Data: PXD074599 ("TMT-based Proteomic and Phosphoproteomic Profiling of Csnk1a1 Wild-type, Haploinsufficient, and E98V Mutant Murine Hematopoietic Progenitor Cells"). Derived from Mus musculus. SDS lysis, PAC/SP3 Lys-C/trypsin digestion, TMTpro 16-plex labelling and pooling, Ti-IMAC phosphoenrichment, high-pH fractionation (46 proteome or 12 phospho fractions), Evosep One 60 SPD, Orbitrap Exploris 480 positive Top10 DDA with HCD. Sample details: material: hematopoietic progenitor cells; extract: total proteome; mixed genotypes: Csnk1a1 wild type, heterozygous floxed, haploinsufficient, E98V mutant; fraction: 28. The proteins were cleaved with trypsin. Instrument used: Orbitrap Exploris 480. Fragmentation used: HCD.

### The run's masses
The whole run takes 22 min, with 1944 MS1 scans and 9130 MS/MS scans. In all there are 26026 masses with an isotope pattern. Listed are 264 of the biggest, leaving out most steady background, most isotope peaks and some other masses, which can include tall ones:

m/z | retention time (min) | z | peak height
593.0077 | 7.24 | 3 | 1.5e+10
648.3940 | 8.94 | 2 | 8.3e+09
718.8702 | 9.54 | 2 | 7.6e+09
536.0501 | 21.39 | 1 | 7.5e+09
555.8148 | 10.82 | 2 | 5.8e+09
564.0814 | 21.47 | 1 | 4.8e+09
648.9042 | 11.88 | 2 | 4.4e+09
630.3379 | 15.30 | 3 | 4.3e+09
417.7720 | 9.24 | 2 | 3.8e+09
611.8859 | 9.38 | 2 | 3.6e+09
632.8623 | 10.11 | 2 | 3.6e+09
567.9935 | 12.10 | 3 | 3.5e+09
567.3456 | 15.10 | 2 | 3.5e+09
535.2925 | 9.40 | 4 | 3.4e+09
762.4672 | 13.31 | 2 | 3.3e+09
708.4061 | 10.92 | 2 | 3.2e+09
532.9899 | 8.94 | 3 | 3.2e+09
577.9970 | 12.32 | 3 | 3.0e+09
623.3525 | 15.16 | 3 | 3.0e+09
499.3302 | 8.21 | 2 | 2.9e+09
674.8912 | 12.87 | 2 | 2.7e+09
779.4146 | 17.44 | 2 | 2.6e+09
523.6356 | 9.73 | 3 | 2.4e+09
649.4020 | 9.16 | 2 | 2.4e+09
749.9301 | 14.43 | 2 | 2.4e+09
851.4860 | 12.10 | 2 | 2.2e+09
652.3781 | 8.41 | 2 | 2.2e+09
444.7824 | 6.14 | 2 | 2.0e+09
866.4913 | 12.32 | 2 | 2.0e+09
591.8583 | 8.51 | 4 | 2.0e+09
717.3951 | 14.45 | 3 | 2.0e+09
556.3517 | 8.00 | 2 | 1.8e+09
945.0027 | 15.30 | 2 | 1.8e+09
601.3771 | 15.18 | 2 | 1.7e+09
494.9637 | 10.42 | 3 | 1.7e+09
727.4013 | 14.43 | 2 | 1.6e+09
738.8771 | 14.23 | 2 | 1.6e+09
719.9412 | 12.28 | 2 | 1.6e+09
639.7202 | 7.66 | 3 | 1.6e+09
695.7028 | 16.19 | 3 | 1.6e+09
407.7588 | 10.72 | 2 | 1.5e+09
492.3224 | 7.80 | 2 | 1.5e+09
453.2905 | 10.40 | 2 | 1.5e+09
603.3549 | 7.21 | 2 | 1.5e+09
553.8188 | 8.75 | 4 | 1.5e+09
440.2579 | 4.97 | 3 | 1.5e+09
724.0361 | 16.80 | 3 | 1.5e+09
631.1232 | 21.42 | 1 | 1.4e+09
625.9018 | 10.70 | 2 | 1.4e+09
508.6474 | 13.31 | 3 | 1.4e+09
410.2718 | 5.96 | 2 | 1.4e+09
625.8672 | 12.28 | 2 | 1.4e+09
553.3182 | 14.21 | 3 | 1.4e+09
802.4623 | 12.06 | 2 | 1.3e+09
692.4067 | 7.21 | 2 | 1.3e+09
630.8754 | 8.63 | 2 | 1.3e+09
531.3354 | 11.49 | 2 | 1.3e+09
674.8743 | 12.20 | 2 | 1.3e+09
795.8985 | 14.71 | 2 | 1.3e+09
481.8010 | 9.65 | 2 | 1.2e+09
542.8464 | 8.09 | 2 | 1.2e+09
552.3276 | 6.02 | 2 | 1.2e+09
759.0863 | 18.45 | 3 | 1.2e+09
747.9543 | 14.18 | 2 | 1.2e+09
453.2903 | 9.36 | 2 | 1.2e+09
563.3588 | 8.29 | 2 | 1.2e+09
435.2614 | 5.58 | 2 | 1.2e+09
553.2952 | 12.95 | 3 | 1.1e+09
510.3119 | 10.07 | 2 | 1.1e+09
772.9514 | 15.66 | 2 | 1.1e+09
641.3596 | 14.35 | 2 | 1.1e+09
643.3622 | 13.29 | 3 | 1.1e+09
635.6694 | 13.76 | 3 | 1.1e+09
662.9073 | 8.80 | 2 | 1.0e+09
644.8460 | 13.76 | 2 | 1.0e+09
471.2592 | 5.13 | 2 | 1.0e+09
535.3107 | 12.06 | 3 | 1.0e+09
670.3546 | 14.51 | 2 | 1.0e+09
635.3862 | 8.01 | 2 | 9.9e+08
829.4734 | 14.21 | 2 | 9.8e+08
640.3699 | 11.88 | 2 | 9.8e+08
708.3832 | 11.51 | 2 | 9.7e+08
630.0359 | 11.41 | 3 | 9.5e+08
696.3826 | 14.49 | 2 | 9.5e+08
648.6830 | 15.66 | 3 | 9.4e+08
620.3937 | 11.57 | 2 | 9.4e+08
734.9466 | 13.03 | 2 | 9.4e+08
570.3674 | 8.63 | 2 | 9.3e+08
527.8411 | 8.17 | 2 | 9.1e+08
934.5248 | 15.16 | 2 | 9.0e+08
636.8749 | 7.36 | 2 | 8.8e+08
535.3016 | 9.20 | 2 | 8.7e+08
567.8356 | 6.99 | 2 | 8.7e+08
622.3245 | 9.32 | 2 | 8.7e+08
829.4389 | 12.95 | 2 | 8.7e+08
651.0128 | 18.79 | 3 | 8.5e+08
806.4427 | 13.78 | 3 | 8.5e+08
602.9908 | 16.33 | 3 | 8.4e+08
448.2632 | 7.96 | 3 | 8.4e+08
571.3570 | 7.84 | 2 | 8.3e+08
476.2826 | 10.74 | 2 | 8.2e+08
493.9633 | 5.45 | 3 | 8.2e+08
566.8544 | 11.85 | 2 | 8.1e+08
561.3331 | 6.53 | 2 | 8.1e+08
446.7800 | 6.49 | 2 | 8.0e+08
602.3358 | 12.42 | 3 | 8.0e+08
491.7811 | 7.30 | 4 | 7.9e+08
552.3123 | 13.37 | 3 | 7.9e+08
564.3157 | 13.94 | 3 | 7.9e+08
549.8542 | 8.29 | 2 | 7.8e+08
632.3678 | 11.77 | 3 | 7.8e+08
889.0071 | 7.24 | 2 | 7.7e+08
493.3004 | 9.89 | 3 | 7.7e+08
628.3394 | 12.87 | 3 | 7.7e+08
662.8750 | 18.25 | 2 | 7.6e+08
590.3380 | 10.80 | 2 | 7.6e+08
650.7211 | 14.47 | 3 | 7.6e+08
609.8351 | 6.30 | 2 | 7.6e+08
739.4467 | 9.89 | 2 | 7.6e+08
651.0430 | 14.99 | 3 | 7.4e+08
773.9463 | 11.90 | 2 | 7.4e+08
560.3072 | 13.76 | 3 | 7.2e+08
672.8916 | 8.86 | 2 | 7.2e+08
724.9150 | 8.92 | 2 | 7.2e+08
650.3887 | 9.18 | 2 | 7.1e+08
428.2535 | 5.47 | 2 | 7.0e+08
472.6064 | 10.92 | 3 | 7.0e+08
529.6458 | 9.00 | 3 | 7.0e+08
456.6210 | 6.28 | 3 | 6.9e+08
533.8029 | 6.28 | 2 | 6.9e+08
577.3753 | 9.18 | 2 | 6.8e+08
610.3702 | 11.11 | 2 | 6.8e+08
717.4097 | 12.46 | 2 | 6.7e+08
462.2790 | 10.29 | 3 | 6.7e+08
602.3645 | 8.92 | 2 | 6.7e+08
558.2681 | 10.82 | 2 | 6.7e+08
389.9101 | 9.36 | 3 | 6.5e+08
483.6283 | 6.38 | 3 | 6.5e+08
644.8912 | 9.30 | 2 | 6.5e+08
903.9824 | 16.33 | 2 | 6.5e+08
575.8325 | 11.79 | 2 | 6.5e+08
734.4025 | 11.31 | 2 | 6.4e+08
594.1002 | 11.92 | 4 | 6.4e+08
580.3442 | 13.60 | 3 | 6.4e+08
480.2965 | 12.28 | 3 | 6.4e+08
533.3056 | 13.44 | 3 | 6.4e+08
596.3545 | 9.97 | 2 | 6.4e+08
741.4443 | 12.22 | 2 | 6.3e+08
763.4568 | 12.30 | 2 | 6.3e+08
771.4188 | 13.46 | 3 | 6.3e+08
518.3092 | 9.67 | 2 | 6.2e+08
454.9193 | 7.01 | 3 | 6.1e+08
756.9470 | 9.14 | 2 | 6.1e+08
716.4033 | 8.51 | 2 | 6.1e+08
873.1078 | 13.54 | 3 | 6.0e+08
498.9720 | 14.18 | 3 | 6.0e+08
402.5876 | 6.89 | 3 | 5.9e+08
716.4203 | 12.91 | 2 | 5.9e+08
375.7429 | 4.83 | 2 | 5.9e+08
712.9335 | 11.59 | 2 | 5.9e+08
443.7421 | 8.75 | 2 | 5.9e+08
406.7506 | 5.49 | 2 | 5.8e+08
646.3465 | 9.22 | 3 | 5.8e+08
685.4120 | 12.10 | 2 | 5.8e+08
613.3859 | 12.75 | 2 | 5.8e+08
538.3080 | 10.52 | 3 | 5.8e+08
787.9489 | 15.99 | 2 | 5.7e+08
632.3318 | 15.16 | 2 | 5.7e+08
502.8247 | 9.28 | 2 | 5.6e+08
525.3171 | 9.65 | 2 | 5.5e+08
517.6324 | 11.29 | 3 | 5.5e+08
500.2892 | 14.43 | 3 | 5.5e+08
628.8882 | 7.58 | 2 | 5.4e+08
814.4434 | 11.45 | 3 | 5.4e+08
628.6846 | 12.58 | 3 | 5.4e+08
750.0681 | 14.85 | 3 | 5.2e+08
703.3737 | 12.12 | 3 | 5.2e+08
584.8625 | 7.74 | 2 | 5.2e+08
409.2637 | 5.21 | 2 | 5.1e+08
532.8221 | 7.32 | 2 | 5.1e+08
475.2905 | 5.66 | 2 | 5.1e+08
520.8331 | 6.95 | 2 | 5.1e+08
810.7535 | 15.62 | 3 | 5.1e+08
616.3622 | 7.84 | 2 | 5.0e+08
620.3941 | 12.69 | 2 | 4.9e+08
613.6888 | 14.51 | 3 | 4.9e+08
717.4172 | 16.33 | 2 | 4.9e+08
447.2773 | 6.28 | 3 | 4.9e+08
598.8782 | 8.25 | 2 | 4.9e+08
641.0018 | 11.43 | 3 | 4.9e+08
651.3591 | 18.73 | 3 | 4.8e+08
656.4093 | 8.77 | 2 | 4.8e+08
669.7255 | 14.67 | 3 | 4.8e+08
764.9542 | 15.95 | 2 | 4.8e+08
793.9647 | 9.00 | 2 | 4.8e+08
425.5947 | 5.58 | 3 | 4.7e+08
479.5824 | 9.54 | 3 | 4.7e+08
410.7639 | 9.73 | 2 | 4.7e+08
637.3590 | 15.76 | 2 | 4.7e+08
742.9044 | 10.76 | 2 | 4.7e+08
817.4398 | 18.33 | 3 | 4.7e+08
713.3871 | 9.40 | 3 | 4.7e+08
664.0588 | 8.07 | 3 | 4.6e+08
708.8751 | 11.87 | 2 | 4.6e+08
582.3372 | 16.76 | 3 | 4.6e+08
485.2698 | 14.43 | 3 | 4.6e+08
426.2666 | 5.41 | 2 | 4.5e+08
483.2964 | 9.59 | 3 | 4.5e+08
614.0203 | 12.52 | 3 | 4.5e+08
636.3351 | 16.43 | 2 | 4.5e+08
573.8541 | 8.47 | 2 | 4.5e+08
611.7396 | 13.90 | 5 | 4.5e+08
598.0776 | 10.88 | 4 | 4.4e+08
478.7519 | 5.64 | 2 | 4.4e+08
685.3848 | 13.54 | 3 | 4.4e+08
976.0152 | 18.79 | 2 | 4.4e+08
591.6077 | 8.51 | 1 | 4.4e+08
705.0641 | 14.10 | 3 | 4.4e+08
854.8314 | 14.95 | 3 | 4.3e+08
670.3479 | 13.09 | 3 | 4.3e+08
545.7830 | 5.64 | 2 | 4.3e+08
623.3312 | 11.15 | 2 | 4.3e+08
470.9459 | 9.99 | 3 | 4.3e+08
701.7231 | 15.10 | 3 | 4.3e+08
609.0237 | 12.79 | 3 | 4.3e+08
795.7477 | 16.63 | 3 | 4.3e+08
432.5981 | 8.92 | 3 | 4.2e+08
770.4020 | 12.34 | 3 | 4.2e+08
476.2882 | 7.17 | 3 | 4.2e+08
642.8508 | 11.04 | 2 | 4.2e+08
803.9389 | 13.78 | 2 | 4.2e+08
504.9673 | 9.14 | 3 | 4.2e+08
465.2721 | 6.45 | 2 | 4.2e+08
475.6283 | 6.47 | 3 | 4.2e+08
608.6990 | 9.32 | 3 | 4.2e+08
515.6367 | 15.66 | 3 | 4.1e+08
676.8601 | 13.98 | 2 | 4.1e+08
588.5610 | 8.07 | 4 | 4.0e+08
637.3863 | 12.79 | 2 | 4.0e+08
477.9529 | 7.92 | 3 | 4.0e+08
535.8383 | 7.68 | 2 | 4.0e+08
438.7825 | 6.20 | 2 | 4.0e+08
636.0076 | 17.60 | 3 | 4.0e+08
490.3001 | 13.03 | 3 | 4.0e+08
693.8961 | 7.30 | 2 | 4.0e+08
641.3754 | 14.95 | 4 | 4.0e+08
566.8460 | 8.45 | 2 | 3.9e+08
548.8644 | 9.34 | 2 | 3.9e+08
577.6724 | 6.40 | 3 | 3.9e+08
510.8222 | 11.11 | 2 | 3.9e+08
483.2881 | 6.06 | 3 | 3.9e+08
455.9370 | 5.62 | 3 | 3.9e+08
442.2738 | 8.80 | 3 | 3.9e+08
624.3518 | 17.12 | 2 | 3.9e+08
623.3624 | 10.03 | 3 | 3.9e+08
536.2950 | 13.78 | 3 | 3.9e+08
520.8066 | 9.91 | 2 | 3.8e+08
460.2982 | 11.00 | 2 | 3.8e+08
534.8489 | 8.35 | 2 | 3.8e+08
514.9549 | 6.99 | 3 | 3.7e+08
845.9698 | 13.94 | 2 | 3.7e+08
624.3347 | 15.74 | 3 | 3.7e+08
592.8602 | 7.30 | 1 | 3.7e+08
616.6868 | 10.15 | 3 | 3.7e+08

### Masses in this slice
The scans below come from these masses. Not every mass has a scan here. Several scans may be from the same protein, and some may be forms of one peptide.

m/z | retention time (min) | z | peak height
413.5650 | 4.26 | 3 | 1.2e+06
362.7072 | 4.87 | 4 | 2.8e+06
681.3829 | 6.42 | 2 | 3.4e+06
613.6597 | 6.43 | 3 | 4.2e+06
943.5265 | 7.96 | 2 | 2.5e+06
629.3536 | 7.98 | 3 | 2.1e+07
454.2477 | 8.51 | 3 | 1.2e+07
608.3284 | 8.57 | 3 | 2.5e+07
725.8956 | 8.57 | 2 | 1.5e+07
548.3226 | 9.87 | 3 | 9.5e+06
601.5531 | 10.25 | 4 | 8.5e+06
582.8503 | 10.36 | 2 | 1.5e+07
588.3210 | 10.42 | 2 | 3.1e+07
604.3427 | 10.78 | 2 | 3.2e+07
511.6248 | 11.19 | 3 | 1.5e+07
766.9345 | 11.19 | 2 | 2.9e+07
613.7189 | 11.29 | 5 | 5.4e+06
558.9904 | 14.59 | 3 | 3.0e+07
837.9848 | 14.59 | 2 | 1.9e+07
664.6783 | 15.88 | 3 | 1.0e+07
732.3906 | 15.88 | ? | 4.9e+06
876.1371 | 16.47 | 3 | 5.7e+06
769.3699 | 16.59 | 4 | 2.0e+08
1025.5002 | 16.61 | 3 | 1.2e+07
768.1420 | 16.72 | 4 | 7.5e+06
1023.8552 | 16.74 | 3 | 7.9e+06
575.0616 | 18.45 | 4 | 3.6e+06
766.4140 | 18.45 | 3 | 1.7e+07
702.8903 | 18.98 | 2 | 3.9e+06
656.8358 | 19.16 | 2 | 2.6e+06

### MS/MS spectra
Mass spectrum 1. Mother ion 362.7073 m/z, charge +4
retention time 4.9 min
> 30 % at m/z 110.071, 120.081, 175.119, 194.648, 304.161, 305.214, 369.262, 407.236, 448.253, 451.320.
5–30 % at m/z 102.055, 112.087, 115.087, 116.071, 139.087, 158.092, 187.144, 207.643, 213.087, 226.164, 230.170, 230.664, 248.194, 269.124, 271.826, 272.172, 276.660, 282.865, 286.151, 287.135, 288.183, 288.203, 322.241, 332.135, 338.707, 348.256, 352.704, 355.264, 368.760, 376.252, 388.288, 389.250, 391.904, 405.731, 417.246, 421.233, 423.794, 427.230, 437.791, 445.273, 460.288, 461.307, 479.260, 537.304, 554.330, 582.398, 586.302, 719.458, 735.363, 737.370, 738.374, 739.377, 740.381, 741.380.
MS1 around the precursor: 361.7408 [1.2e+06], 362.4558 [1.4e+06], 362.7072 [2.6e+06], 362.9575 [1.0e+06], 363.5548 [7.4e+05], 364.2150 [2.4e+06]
Matched peaks: 175.119 is y1 +R | 288.203 is y2 +I | 389.250 is y3 +T | 460.288 is y4 +A | 288.183 is b2++ +[+304.2071]-NR | 352.704 is b3++ +E | 421.233 is b4++ +H | 158.092 is y1-NH3 | 102.055 is imm. E | 110.071 is imm. H | 112.087 is imm. R-NH3 | 120.081 is imm. F | 305.214 is intact tag
Top hit: [+304.2071]-NREHFATIR - 99%

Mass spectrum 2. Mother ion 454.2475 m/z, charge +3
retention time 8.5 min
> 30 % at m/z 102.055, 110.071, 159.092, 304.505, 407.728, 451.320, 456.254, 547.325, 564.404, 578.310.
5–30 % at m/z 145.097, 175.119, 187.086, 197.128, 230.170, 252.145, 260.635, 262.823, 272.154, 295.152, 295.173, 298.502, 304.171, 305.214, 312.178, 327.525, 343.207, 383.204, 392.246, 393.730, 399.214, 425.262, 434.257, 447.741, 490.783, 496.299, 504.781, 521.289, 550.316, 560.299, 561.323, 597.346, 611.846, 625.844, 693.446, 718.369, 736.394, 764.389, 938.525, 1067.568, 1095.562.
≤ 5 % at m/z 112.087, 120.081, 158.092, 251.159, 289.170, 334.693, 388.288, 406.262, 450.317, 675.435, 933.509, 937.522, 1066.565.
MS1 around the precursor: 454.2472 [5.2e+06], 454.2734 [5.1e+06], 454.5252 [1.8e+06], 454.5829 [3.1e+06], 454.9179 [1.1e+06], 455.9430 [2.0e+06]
Matched peaks: 175.119 is y1 +R | 312.178 is y2 +H | 425.262 is y3 +L | 496.299 is y4 +A | 597.346 is y5 +T | 434.257 is b1 +[+304.2071]-E | 521.289 is b2 +S | 578.310 is b3 +G | 764.389 is b4 +W | 158.092 is y1-NH3 | 295.152 is y2-NH3 | 560.299 is b3-H2O | 406.262 is a1 | 550.316 is a3 | 736.394 is a4 | 102.055 is imm. E | 110.071 is imm. H | 112.087 is imm. R-NH3 | 159.092 is imm. W | 305.214 is intact tag
Top hit: [+304.2071]-ESGWTALHR - 99%

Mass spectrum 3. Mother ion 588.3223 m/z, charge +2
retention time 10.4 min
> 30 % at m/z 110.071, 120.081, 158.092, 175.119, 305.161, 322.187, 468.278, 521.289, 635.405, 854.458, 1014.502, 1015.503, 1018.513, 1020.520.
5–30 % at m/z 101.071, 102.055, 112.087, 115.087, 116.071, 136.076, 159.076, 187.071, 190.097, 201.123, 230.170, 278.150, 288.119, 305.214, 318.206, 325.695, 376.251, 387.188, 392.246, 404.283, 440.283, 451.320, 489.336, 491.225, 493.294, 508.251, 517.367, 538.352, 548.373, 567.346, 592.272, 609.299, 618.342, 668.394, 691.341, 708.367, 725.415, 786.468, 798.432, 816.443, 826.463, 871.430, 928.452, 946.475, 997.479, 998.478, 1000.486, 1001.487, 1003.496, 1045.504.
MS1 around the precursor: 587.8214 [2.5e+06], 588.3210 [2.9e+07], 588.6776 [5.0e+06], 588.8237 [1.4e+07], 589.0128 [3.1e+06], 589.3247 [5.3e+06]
Matched peaks: 175.119 is y1 +R | 322.187 is y2 +F | 508.251 is y4 +GE | 609.299 is y5 +T | 708.367 is y6 +V | 468.278 is b1 +[+304.2071]-Y | 567.346 is b2 +V | 668.394 is b3 +T | 725.415 is b4 +G | 854.458 is b5 +E | 158.092 is y1-NH3 | 305.161 is y2-NH3 | 491.225 is y4-NH3 | 592.272 is y5-NH3 | 691.341 is y6-NH3 | 440.283 is a1 | 826.463 is a5 | 288.119 is TGE internal | 387.188 is VTGE internal | 102.055 is imm. E | 112.087 is imm. R-NH3 | 120.081 is imm. F | 136.076 is imm. Y | 305.214 is intact tag
Top hit: [+304.2071]-YVTGEFR - 99%

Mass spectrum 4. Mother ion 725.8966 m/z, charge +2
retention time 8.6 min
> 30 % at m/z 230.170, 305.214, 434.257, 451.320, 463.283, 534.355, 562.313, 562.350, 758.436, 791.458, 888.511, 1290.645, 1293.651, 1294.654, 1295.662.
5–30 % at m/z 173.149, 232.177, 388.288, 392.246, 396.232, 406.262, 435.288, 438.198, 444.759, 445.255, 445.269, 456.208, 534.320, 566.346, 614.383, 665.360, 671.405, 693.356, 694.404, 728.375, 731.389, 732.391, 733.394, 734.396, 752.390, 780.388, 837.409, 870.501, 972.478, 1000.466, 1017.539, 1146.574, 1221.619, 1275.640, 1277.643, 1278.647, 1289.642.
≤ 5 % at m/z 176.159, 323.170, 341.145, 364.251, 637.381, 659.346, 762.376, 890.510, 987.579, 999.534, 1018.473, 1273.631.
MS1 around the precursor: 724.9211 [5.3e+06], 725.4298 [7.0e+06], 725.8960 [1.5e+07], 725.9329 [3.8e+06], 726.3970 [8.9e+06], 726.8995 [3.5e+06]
Matched peaks: 451.320 is y1 +K[+304.2071] | 614.383 is y2 +Y | 671.405 is y3 +G | 758.436 is y4 +S | 1017.539 is y6 +QM | 434.257 is b1 +[+304.2071]-E | 562.313 is b2 +Q | 693.356 is b3 +M | 780.388 is b4 +S | 837.409 is b5 +G | 1000.466 is b6 +Y | 762.376 is b4-H2O | 406.262 is a1 | 534.320 is a2 | 665.360 is a3 | 752.390 is a4 | 972.478 is a6 | 305.214 is intact tag
Top hit: [+304.2071]-EQMSGYK[+304.2071] - 99%

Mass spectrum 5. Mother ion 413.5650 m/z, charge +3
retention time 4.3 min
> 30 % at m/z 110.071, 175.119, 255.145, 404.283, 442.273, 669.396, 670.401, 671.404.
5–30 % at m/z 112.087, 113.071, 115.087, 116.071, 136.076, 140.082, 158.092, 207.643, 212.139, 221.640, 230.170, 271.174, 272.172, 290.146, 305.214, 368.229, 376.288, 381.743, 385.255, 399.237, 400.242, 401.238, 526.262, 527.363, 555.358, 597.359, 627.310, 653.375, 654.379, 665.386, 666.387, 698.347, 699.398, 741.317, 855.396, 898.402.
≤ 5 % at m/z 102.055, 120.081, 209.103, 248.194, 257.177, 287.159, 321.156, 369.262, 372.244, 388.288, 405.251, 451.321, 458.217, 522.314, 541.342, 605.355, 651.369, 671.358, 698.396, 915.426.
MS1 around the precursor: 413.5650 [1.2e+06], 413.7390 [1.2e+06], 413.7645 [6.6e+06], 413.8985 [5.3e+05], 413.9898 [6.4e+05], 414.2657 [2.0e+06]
Matched peaks: 175.119 is y1 +R | 526.262 is y4 +STY | 627.310 is y5 +T | 698.347 is y6 +A | 404.283 is b1 +[+304.2071]-V | 541.342 is b2 +H | 271.174 is b2++ | 158.092 is y1-NH3 | 321.156 is y2-NH3 | 376.288 is a1 | 110.071 is imm. H | 112.087 is imm. R-NH3 | 136.076 is imm. Y | 305.214 is intact tag
Top hit: [+304.2071]-VHATSTYR - 98%

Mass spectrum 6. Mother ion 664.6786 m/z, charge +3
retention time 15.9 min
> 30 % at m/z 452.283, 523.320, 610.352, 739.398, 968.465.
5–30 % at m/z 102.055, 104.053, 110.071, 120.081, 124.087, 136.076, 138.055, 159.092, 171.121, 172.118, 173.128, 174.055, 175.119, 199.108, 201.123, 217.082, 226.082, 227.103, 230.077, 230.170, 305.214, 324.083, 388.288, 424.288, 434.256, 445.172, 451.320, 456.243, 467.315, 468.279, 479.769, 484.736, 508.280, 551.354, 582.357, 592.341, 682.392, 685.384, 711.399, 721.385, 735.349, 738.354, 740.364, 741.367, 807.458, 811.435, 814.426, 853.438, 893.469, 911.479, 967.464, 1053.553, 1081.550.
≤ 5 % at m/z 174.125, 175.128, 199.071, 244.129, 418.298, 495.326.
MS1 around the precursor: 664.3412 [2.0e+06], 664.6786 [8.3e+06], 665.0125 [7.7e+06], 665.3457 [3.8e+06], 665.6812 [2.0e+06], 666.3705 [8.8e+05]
Matched peaks: nothing assigned
Top hit: unassigned

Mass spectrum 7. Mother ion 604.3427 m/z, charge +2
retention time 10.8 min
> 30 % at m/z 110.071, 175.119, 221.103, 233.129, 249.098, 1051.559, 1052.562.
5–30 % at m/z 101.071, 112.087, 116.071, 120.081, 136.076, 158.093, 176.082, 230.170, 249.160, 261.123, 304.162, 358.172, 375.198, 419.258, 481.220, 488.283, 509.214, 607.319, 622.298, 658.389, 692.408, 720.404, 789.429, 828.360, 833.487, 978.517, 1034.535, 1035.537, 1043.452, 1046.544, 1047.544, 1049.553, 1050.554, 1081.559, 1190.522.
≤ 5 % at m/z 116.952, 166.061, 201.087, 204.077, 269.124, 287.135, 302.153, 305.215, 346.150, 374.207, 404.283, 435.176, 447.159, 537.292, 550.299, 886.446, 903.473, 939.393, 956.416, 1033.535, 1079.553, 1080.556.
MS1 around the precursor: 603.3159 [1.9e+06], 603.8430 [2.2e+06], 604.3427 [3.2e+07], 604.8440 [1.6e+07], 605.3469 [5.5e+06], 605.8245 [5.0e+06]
Matched peaks: 175.119 is y1 +R | 304.162 is y2 +E | 375.198 is y3 +A | 488.283 is y4 +I | 658.389 is y6 +GI | 789.429 is y7 +M | 419.258 is b1 +[+304.2071]-N | 550.299 is b2 +M | 607.319 is b3 +G | 720.404 is b4 +I | 833.487 is b5 +I | 158.093 is y1-NH3 | 287.135 is y2-NH3 | 358.172 is y3-NH3 | 692.408 is a4 | 302.153 is MGI internal | 112.087 is imm. R-NH3 | 305.215 is intact tag
Top hit: [+304.2071]-NMGIIAER - 99%

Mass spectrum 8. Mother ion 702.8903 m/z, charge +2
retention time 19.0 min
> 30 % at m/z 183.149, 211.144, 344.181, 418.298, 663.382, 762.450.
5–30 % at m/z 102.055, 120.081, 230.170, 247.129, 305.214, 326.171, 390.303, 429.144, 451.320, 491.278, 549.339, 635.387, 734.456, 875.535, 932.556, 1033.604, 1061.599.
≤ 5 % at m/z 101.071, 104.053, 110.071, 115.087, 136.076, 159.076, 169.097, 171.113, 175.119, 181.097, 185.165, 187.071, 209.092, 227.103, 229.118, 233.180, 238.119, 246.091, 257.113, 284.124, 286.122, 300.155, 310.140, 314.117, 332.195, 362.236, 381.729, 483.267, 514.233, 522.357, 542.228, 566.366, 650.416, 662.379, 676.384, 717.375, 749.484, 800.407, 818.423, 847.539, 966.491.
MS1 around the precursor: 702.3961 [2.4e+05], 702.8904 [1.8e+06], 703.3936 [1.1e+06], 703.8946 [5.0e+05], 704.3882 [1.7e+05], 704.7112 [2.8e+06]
Matched peaks: 247.129 is y2 +ID | 344.181 is y3 +P | 418.298 is b1 +[+304.2071]-I | 549.339 is b2 +M | 663.382 is b3 +N | 762.450 is b4 +V | 875.535 is b5 +I | 932.556 is b6 +G | 1061.599 is b7 +E | 229.118 is y2-H2O | 326.171 is y3-H2O | 390.303 is a1 | 635.387 is a3 | 734.456 is a4 | 847.539 is a5 | 1033.604 is a7 | 159.076 is GE-CO internal | 171.113 is IG internal | 183.149 is PI-CO internal | 187.071 is GE internal | 209.092 is EP-H2O internal | 211.144 is PI internal | 227.103 is EP internal | 246.091 is MN internal | 284.124 is GEP internal | 300.155 is IGE internal | 102.055 is imm. E | 104.053 is imm. M | 305.214 is intact tag
Top hit: [+304.2071]-IMNVIGEPID - 99%

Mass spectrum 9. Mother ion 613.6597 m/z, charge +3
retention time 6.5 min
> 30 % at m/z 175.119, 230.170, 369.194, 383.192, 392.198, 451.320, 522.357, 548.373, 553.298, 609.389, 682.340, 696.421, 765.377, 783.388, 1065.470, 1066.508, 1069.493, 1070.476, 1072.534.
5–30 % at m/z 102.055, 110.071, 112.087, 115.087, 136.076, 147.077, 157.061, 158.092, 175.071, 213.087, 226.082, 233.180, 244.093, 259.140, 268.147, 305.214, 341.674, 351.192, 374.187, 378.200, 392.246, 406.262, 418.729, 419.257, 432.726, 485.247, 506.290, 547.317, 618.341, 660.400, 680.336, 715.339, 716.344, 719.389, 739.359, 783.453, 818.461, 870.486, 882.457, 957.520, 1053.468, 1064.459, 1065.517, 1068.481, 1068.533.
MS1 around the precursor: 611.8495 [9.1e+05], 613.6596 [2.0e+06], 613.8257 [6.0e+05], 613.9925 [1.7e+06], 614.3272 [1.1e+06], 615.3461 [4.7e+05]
Matched peaks: 451.320 is y1 +K[+304.2071] | 522.357 is y2 +A | 609.389 is y3 +S | 696.421 is y4 +S | 783.453 is y5 +S | 870.486 is y6 +S | 957.520 is y7 +S | 406.262 is b1 +[+304.2071]-T | 553.298 is b2 +M[+15.9949] | 682.340 is b3 +E | 783.388 is b4 +T | 882.457 is b5 +V | 618.341 is b3-CH4SO | 719.389 is b4-CH4SO | 765.377 is b4-H2O | 818.461 is b5-CH4SO | 102.055 is imm. E | 305.214 is intact tag
Top hit: [+304.2071]-TM[+15.9949]ETVSSSSSAK[+304.2071] - 99%

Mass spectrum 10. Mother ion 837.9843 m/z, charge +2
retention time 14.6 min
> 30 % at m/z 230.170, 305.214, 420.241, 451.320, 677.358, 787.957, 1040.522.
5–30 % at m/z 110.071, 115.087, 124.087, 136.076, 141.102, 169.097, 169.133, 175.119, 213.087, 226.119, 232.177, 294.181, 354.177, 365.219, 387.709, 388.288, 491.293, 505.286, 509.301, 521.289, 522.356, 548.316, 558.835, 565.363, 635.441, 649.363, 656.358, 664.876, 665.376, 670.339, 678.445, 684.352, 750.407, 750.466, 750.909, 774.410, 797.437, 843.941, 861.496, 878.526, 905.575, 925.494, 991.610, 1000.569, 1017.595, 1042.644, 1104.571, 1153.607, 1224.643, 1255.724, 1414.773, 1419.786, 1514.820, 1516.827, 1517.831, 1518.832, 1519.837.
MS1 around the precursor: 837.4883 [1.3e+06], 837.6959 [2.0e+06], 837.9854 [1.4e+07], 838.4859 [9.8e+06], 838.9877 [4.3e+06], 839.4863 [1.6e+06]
Matched peaks: 451.320 is y1 +K[+304.2071] | 522.356 is y2 +A | 635.441 is y3 +L | 750.466 is y4 +D | 878.526 is y5 +Q | 991.610 is y6 +L | 1255.724 is y8 +TY | 420.241 is b1 +[+304.2071]-D | 521.289 is b2 +T | 684.352 is b3 +Y | 797.437 is b4 +L | 925.494 is b5 +Q | 1040.522 is b6 +D | 1153.607 is b7 +L | 1224.643 is b8 +A | 861.496 is y5-NH3 | 656.358 is a3 | 136.076 is imm. Y | 305.214 is intact tag
Top hit: [+304.2071]-DTYLQDLAK[+304.2071] - 99%

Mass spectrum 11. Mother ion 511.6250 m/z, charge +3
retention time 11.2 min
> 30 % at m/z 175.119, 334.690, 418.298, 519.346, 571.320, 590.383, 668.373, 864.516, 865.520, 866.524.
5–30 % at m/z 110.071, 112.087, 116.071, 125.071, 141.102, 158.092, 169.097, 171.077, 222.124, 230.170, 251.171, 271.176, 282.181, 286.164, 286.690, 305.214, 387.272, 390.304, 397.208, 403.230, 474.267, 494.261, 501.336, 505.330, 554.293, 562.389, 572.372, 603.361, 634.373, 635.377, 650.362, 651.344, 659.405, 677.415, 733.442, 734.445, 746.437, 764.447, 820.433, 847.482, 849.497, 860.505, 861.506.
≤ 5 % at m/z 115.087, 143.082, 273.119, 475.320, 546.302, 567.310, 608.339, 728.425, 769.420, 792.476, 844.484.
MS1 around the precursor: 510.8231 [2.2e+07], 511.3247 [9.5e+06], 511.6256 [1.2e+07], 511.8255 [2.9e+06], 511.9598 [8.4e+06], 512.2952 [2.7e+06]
Matched peaks: 175.119 is y1 +R | 403.230 is y3 +LD | 474.267 is y4 +A | 571.320 is y5 +P | 286.164 is y5++ | 668.373 is y6 +P | 334.690 is y6++ | 769.420 is y7 +T | 418.298 is b1 +[+304.2071]-L | 519.346 is b2 +T | 590.383 is b3 +A | 677.415 is b4 +S | 764.447 is b5 +S | 158.092 is y1-NH3 | 273.119 is y2-NH3 | 554.293 is y5-NH3 | 650.362 is y6-H2O | 651.344 is y6-NH3 | 501.336 is b2-H2O | 572.372 is b3-H2O | 659.405 is b4-H2O | 746.437 is b5-H2O | 847.482 is b6-H2O | 390.304 is a1 | 562.389 is a3 | 141.102 is PA-CO internal | 169.097 is PA internal | 282.181 is PAL internal | 397.208 is PALD internal | 494.261 is PPALD internal | 112.087 is imm. R-NH3 | 305.214 is intact tag
Top hit: [+304.2071]-LTASSTPPALDR - 99%

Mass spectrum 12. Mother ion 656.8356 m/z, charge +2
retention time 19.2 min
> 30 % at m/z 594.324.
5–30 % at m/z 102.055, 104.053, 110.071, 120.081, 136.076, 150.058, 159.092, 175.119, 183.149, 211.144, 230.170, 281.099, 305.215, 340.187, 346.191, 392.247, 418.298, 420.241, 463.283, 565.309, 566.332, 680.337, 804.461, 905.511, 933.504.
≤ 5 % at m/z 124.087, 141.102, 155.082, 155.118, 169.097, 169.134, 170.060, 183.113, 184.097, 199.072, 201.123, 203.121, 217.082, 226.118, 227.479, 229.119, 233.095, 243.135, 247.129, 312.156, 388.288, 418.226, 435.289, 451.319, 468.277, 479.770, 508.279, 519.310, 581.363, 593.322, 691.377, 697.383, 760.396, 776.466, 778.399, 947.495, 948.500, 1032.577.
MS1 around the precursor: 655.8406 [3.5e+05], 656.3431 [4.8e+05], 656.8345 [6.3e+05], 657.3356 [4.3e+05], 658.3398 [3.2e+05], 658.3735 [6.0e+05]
Matched peaks: 150.058 is y1 +M | 281.099 is y2 +M | 392.247 is b1 +[+304.2071]-S | 463.283 is b2 +A | 594.324 is b3 +M | 691.377 is b4 +P | 804.461 is b5 +I | 933.504 is b6 +E | 1032.577 is b7 +V | 435.289 is a2 | 566.332 is a3 | 776.466 is a5 | 905.511 is a6 | 183.149 is PI-CO internal | 201.123 is EV-CO internal | 211.144 is PI internal | 229.119 is EV internal | 243.135 is IE internal | 340.187 is PIE internal | 102.055 is imm. E | 104.053 is imm. M | 305.215 is intact tag
Top hit: [+304.2071]-SAMPIEVMM - 99%

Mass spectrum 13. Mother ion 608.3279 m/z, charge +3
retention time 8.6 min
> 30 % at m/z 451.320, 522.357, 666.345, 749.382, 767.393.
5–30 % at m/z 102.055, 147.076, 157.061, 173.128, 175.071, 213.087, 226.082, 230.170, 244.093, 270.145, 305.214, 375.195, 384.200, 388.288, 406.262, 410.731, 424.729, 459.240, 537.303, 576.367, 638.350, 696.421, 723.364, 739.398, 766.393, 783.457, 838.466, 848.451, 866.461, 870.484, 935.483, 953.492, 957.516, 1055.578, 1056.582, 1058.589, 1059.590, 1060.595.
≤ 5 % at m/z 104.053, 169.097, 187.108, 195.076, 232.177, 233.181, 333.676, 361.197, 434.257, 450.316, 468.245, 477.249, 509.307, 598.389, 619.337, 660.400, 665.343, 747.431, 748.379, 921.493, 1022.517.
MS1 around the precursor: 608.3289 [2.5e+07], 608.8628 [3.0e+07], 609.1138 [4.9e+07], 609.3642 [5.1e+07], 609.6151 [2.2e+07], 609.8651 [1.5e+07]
Compared with scan 9, this peptide measures about 16.00 Da lighter. Shared peaks include scan 9's b1, y1, y2, y4, y5, y6 and y7. Shifted by that mass: scan 9's b2 to 537.303, b3 to 666.345, b4 to 767.393, b5 to 866.461.
Matched peaks: 451.320 is y1 +K[+304.2071] | 522.357 is y2 +A | 696.421 is y4 +SS | 783.457 is y5 +S | 870.484 is y6 +S | 957.516 is y7 +S | 1056.582 is y8 +V | 406.262 is b1 +[+304.2071]-T | 537.303 is b2 +M | 666.345 is b3 +E | 767.393 is b4 +T | 866.461 is b5 +V | 953.492 is b6 +S | 749.382 is b4-H2O | 848.451 is b5-H2O | 935.483 is b6-H2O | 1022.517 is b7-H2O | 509.307 is a2 | 638.350 is a3 | 739.398 is a4 | 838.466 is a5 | 147.076 is SS-CO internal | 157.061 is SS-H2O internal | 169.097 is VS-H2O internal | 175.071 is SS internal | 187.108 is VS internal | 102.055 is imm. E | 104.053 is imm. M | 305.214 is intact tag
Top hit: [+304.2071]-TMETVSSSSSAK[+304.2071] - 99%

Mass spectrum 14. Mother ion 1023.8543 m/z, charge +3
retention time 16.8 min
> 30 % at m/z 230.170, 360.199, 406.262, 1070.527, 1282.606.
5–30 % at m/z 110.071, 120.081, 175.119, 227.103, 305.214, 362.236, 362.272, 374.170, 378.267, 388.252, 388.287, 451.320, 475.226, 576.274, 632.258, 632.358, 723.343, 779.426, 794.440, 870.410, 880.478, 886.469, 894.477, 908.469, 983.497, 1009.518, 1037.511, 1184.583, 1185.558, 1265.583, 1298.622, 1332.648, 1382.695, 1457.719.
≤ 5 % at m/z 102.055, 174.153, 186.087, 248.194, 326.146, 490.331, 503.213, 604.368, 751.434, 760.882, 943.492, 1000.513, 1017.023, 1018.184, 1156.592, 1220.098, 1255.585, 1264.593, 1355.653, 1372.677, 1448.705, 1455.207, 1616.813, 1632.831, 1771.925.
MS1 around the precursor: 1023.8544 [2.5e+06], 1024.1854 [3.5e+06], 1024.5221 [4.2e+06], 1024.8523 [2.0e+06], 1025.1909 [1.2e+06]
Matched peaks: 175.119 is y1 +R | 360.199 is y3 +GQ | 475.226 is y4 +D | 576.274 is y5 +T | 723.343 is y6 +F | 870.410 is y7 +F | 983.497 is y8 +L | 1070.527 is y9 +S | 1185.558 is y10 +D | 1282.606 is y11 +P | 1771.925 is y13 +GK[+304.2071] | 886.469 is y13++ | 943.492 is y14++ +N | 1017.023 is y15++ +F | 1332.648 is y20++ | 406.262 is b1 +[+304.2071]-T | 632.358 is b3 +PE | 779.426 is b4 +F | 908.469 is b5 +E | 1037.511 is b6 +E | 1184.583 is b7 +F | 1298.622 is b8 +N | 1355.653 is b9 +G | 894.477 is b10++ +K[+304.2071] | 1000.513 is b12++ +PD | 1264.593 is y11-H2O | 1265.583 is y11-NH3 | 378.267 is a1 | 604.368 is a3 | 751.434 is a4 | 880.478 is a5 | 1009.518 is a6 | 1156.592 is a7 | 1018.184 is precursor-NH3+++ | 186.087 is GQ internal | 227.103 is PE internal | 374.170 is PEF internal | 490.331 is GK[+304.2071] internal | 503.213 is PEFE internal | 632.258 is PEFEE internal | 102.055 is imm. E | 120.081 is imm. F | 305.214 is intact tag
Top hit: [+304.2071]-TPEFEEFNGK[+304.2071]PDSLFFTDGQR - 99%

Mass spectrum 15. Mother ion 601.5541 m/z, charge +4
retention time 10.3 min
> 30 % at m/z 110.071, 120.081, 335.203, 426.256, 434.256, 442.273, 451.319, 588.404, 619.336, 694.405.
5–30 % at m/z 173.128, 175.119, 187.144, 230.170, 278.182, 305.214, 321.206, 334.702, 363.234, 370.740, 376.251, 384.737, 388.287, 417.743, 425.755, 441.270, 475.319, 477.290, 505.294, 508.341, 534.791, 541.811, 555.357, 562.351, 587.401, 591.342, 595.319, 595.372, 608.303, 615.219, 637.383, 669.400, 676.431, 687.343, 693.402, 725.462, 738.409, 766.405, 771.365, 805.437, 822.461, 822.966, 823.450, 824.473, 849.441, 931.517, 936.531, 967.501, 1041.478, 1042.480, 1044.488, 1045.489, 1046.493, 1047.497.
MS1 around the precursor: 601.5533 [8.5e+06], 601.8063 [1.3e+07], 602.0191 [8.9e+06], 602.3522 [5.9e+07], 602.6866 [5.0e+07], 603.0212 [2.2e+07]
Matched peaks: 451.319 is y1 +K[+304.2071] | 676.431 is y3 +PQ | 434.256 is b1 +[+304.2071]-E | 505.294 is b2 +A | 619.336 is b3 +N | 766.405 is b4 +F | 562.351 is y2-NH3 | 931.517 is y6-CH4SO | 849.441 is b5-H2O | 591.342 is a3 | 738.409 is a4 | 110.071 is imm. H | 120.081 is imm. F | 305.214 is intact tag
Top hit: [+304.2071]-EANFTVSSMHGDM[+15.9949]PQK[+304.2071] - 45% or [+304.2071]-EANFTVSSM[+15.9949]HGDMPQK[+304.2071] - 45%

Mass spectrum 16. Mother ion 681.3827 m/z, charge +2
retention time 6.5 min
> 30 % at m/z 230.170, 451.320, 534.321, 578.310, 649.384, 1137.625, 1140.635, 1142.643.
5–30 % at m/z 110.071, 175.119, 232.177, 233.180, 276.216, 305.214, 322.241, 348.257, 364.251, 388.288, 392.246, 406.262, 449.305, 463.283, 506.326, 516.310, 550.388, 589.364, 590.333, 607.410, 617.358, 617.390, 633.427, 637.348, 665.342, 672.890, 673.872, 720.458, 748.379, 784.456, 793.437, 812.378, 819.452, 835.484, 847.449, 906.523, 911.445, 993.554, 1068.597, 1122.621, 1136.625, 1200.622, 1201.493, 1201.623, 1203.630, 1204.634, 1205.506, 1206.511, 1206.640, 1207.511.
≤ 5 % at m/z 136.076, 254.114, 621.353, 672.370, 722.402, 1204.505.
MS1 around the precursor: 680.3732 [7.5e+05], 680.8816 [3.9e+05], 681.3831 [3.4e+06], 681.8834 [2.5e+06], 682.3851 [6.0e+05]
Matched peaks: 451.320 is y1 +K[+304.2071] | 550.388 is y2 +V | 784.456 is y4 +SM[+15.9949] | 392.246 is b1 +[+304.2071]-S | 463.283 is b2 +A | 578.310 is b3 +D | 665.342 is b4 +S | 812.378 is b5 +M[+15.9949] | 911.445 is b6 +V | 633.427 is y3-CH4SO | 720.458 is y4-CH4SO | 835.484 is y5-CH4SO | 906.523 is y6-CH4SO | 748.379 is b5-CH4SO | 847.449 is b6-CH4SO | 364.251 is a1 | 637.348 is a4 | 649.384 is precursor-CH4SO++ | 305.214 is intact tag
Top hit: [+304.2071]-SADSM[+15.9949]VK[+304.2071] - 99%

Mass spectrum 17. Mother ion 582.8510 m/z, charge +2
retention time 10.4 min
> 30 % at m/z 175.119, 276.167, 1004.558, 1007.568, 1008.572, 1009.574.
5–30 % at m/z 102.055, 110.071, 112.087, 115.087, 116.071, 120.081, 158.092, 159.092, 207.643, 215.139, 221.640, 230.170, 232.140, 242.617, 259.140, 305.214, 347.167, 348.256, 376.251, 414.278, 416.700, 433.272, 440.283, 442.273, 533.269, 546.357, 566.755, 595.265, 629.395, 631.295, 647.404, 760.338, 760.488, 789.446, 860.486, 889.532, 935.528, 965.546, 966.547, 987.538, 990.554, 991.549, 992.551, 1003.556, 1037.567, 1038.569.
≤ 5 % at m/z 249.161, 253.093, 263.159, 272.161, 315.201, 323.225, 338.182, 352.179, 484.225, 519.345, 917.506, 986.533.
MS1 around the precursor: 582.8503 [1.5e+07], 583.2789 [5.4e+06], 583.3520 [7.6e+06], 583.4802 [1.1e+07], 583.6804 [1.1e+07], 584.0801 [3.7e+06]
Matched peaks: 175.119 is y1 +R | 276.167 is y2 +T | 789.446 is y7 | 376.251 is b1 +[+304.2071]-A | 433.272 is b2 +G | 546.357 is b3 +L | 647.404 is b4 +T | 760.488 is b5 +L | 889.532 is b6 +E | 158.092 is y1-NH3 | 259.140 is y2-NH3 | 629.395 is b4-H2O | 348.256 is a1 | 272.161 is GLT internal | 102.055 is imm. E | 112.087 is imm. R-NH3 | 305.214 is intact tag
Top hit: [+304.2071]-AGLTLETR - 99%

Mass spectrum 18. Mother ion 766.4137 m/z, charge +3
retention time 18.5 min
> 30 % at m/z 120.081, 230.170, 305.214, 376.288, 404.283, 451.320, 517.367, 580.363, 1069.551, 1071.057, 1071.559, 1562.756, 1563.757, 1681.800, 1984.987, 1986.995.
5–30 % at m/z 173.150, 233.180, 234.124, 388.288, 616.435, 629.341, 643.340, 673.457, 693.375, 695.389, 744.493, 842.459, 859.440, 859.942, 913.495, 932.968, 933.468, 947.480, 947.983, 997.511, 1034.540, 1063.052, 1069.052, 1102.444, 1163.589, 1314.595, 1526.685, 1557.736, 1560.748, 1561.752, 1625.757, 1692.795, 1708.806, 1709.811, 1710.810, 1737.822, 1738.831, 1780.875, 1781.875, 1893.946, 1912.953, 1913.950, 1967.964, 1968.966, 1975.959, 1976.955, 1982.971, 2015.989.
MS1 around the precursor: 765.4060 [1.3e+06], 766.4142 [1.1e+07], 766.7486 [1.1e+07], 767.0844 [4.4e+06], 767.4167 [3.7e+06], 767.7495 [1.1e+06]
Matched peaks: 451.320 is y1 +K[+304.2071] | 580.363 is y2 +E | 695.389 is y3 +D | 842.459 is y4 +F | 913.495 is y5 +A | 1163.589 is y7 +E[+21.9819]V | 1681.800 is y12 | 1780.875 is y13 +V | 1893.946 is y14 +L | 947.480 is y14++ | 404.283 is b1 +[+304.2071]-V | 517.367 is b2 +L | 616.435 is b3 +V | 673.457 is b4 +G | 744.493 is b5 +A | 376.288 is a1 | 120.081 is imm. F | 305.214 is intact tag | 947.983 is y14++ isotope | 1781.875 is y13 isotope
Top hit: [+304.2071]-VLVGANFEEVAFDEK[+304.2071], carrying a sodium ion in place of a proton (+21.982 Da) at an undetermined site - 90%

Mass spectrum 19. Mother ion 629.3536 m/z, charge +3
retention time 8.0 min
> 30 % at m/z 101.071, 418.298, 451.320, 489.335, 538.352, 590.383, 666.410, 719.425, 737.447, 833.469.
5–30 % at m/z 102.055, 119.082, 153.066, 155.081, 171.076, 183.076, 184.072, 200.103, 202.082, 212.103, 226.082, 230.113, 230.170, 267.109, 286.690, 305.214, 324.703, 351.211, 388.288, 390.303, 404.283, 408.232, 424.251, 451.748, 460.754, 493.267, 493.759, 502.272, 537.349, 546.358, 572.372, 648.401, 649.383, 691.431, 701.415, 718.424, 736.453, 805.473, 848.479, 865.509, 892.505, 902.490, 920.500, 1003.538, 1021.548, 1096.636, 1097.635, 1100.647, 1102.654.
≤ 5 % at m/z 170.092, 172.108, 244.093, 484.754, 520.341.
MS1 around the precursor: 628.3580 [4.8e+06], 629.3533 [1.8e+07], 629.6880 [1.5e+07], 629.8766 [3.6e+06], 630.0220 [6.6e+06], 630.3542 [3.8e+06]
Matched peaks: 451.320 is y1 +K[+304.2071] | 538.352 is y2 +S | 666.410 is y3 +Q | 737.447 is y4 +A | 865.509 is y5 +Q | 418.298 is b1 +[+304.2071]-I | 489.335 is b2 +A | 590.383 is b3 +T | 719.425 is b4 +E | 833.469 is b5 +N | 920.500 is b6 +S | 1021.548 is b7 +T | 520.341 is y2-H2O | 648.401 is y3-H2O | 649.383 is y3-NH3 | 324.703 is y3-H2O++ | 848.479 is y5-NH3 | 424.251 is y5-H2O++ | 572.372 is b3-H2O | 701.415 is b4-H2O | 902.490 is b6-H2O | 1003.538 is b7-H2O | 390.303 is a1 | 691.431 is a4 | 805.473 is a5 | 892.505 is a6 | 172.108 is QA-CO internal | 184.072 is NS-H2O internal | 200.103 is QA internal | 202.082 is NS internal | 212.103 is TQ-H2O internal | 226.082 is EN-H2O internal | 230.113 is TQ internal | 244.093 is EN internal | 101.071 is imm. Q | 102.055 is imm. E | 305.214 is intact tag
Top hit: [+304.2071]-IATENSTQAQSK[+304.2071] - 99%

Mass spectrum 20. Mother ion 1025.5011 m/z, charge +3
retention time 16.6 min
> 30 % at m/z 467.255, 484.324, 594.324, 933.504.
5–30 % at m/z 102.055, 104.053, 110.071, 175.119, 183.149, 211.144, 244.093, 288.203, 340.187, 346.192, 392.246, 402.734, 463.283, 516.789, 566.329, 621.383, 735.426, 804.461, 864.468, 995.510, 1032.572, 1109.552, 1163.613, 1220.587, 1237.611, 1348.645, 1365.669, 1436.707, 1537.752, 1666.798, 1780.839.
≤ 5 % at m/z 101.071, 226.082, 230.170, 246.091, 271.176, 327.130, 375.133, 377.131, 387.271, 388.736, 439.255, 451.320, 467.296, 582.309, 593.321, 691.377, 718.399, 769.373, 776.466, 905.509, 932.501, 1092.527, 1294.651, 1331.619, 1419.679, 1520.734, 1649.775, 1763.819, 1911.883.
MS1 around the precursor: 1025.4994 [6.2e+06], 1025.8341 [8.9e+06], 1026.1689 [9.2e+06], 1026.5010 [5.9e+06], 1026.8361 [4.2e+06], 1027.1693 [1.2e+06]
Relative to scan 12, the neutral mass is about 1761.82 Da heavier. Shared peaks include scan 12's b1, b2, b3, b4, b5, b6 and b7. Moved by the same mass: that scan's y1 to 1911.883 (y16 here).
Matched peaks: 175.119 is y1 +R | 288.203 is y2 +I | 387.271 is y3 +V | 484.324 is y4 +P | 621.383 is y5 +H | 735.426 is y6 +N | 864.468 is y7 +E | 995.510 is y8 +M | 1109.552 is y9 +N | 1237.611 is y10 +Q | 1365.669 is y11 +Q | 1436.707 is y12 +A | 769.373 is y13++ +T | 1666.798 is y14 +E | 1780.839 is y15 +N | 1911.883 is y16 +M | 392.246 is b1 +[+304.2071]-S | 463.283 is b2 +A | 594.324 is b3 +M | 691.377 is b4 +P | 804.461 is b5 +I | 933.504 is b6 +E | 1032.572 is b7 +V | 1163.613 is b8 +M | 1294.651 is b9 +M | 271.176 is y2-NH3 | 467.296 is y4-NH3 | 718.399 is y6-NH3 | 1092.527 is y9-NH3 | 1220.587 is y10-NH3 | 1348.645 is y11-NH3 | 1419.679 is y12-NH3 | 1649.775 is y14-NH3 | 1763.819 is y15-NH3 | 566.329 is a3 | 776.466 is a5 | 905.509 is a6 | 1537.752 is precursor++ | 183.149 is PI-CO internal | 211.144 is PI internal | 226.082 is NE-H2O internal | 244.093 is NE internal | 246.091 is MN internal | 340.187 is PIE internal | 375.133 is MNE internal | 377.131 is MMN internal | 439.255 is PIEV internal | 101.071 is imm. Q | 102.055 is imm. E | 104.053 is imm. M | 110.071 is imm. H
Top hit: [+304.2071]-SAMPIEVMMNETAQQNMENHPVIR - 99%

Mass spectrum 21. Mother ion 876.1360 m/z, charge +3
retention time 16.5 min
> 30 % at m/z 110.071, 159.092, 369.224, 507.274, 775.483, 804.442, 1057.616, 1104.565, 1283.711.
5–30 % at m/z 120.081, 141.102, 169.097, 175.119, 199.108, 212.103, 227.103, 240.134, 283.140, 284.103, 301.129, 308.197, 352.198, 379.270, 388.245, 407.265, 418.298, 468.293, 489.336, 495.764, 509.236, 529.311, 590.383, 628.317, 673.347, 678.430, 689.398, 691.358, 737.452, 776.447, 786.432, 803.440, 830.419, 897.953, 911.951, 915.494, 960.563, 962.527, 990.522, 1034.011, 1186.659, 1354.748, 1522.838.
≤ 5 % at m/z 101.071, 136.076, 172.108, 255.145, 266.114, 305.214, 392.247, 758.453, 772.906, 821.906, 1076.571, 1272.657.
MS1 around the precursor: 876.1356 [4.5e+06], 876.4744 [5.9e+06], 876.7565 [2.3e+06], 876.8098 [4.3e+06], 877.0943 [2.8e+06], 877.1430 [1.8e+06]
Matched peaks: 175.119 is y1 +R | 369.224 is y3 +PP | 468.293 is y4 +V | 678.430 is y6 +PL | 775.483 is y7 +P | 388.245 is y7++ | 960.563 is y9 +GQ | 1057.616 is y10 +P | 529.311 is y10++ | 1186.659 is y11 +E | 1283.711 is y12 +P | 1354.748 is y13 +A | 1522.838 is y15 +PA | 392.247 is b1 +[+304.2071]-S | 507.274 is b2 +D | 691.358 is b4 +PS | 804.442 is b5 +L | 990.522 is b6 +W | 1104.565 is b7 +N | 1272.657 is b9 +PA | 255.145 is y2-NH3 | 352.198 is y3-NH3 | 758.453 is y7-NH3 | 673.347 is b4-H2O | 786.432 is b5-H2O | 776.447 is a5 | 962.527 is a6 | 1076.571 is a7 | 141.102 is PA-CO internal | 169.097 is PA internal | 199.108 is PE-CO internal | 212.103 is NP internal | 227.103 is PE internal | 240.134 is PAA internal | 283.140 is NPA internal | 301.129 is WN internal | 308.197 is PPL internal | 407.265 is PPLV internal | 509.236 is PEPGQ internal | 101.071 is imm. Q | 159.092 is imm. W | 305.214 is intact tag
Top hit: [+304.2071]-SDPSLWNPAAPEPGQPPLVPPR - 99%

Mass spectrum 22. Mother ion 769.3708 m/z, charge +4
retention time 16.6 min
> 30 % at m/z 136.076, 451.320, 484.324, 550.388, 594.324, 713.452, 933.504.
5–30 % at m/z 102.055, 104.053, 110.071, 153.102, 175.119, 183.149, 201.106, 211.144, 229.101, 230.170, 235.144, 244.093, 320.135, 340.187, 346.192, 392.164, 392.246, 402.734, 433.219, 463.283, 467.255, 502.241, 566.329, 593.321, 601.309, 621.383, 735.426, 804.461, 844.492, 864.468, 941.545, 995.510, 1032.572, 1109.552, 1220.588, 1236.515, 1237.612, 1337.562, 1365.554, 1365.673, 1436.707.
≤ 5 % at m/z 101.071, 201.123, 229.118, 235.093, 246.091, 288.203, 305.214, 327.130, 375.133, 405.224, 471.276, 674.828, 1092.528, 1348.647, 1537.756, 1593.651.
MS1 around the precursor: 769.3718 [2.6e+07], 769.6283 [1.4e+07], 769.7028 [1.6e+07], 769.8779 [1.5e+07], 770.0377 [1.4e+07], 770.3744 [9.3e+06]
The same neutral mass as scan 20, in a different charge state and at about the same time. Recurring here: that scan's y5, y6, y7, y8, y9, y10, y11 and y12.
Matched peaks: 175.119 is y1 +R | 288.203 is y2 +I | 484.324 is y4 +PV | 621.383 is y5 +H | 735.426 is y6 +N | 864.468 is y7 +E | 995.510 is y8 +M | 1109.552 is y9 +N | 1237.612 is y10 +Q | 1365.673 is y11 +Q | 1436.707 is y12 +A | 392.246 is b1 +[+304.2071]-S | 463.283 is b2 +A | 594.324 is b3 +M | 804.461 is b5 +PI | 933.504 is b6 +E | 1032.572 is b7 +V | 1092.528 is y9-NH3 | 1220.588 is y10-NH3 | 1348.647 is y11-NH3 | 674.828 is y11-NH3++ | 566.329 is a3 | 1537.756 is precursor++ | 183.149 is PI-CO internal | 201.106 is MP-CO internal | 201.123 is EV-CO internal | 211.144 is PI internal | 229.101 is MP internal | 229.118 is EV internal | 244.093 is NE internal | 246.091 is MN internal | 340.187 is PIE internal | 375.133 is MNE internal | 101.071 is imm. Q | 102.055 is imm. E | 104.053 is imm. M | 110.071 is imm. H | 305.214 is intact tag
Top hit: [+304.2071]-SAMPIEVMMNETAQQNMENHPVIR - 90%

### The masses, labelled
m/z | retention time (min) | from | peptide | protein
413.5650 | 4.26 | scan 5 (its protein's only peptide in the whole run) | [+304.2071]-VHATSTYR | Paip1 (rests on one peptide)
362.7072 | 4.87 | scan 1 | [+304.2071]-NREHFATIR | Taok1
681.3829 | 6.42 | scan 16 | [+304.2071]-SADSM[+15.9949]VK[+304.2071] | Znf638
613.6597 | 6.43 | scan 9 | [+304.2071]-TM[+15.9949]ETVSSSSSAK[+304.2071] | Znf638
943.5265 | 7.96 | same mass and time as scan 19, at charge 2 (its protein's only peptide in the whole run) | [+304.2071]-IATENSTQAQSK[+304.2071] | Isg20l2 (rests on one peptide)
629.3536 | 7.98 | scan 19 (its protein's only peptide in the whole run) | [+304.2071]-IATENSTQAQSK[+304.2071] | Isg20l2 (rests on one peptide)
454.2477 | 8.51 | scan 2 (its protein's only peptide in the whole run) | [+304.2071]-ESGWTALHR | Ibtk (rests on one peptide)
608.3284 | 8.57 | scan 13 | [+304.2071]-TMETVSSSSSAK[+304.2071] | Znf638
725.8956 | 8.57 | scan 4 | [+304.2071]-EQMSGYK[+304.2071] | Taok1 (or a close relative)
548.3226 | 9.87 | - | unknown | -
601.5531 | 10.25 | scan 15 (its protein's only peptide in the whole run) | [+304.2071]-EANFTVSSMHGDM[+15.9949]PQK[+304.2071] (site uncertain) | Eif4a3 (rests on one peptide)
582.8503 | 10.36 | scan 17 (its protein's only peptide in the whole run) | [+304.2071]-AGLTLETR | Dstyk (rests on one peptide)
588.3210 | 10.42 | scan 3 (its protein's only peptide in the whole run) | [+304.2071]-YVTGEFR | Riok1 (rests on one peptide)
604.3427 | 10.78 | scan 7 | [+304.2071]-NMGIIAER | Ano6
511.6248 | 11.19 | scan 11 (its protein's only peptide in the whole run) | [+304.2071]-LTASSTPPALDR | Xpo4 (rests on one peptide)
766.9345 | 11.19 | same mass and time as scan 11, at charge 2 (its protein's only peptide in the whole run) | [+304.2071]-LTASSTPPALDR | Xpo4 (rests on one peptide)
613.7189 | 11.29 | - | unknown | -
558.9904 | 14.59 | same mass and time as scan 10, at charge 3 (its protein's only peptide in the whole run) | [+304.2071]-DTYLQDLAK[+304.2071] | Surf6 (rests on one peptide)
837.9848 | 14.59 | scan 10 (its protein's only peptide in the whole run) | [+304.2071]-DTYLQDLAK[+304.2071] | Surf6 (rests on one peptide)
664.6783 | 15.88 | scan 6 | unknown | -
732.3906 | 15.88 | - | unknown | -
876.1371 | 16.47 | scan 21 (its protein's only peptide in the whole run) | [+304.2071]-SDPSLWNPAAPEPGQPPLVPPR | Map4k1 (rests on one peptide)
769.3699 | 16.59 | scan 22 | [+304.2071]-SAMPIEVMMNETAQQNMENHPVIR | Cstf1
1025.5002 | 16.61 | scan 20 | [+304.2071]-SAMPIEVMMNETAQQNMENHPVIR | Cstf1
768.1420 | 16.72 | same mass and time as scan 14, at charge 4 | [+304.2071]-TPEFEEFNGK[+304.2071]PDSLFFTDGQR | Ano6
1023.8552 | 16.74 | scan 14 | [+304.2071]-TPEFEEFNGK[+304.2071]PDSLFFTDGQR | Ano6
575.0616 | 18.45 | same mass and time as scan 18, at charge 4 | [+304.2071]-VLVGANFEEVAFDEK[+304.2071] with a sodium ion in place of a proton (+21.982 Da) (unlocalised) | P4hb
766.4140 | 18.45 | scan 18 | [+304.2071]-VLVGANFEEVAFDEK[+304.2071] with a sodium ion in place of a proton (+21.982 Da); the site is not settled | P4hb
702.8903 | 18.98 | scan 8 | [+304.2071]-IMNVIGEPID | Atp5f1b
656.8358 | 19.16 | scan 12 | [+304.2071]-SAMPIEVMM | Cstf1

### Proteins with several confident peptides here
- Scans 1 and 4: 2 peptides of Serine/threonine-protein kinase TAO1 (Taok1, Q5F2E8). These scans cover residues 434-442 and 462-468 of its 1001 residues. 1 of the peptides could also come from a close relative.
- Scans 7 and 14: 2 peptides of Anoctamin-6 (Ano6, Q6P9J9). These scans cover residues 49-69 and 890-897 of its 911 residues.
- Scans 9, 13 and 16: 2 peptides of Zinc finger protein 638 (Znf638, Q61464). These scans cover residues 783-794 and 949-955 of its 1960 residues.
- Scans 12, 20 and 22: 2 peptides of Cleavage stimulation factor subunit 1 (Cstf1, Q99LC2). These scans cover residues 144-167 of its 431 residues.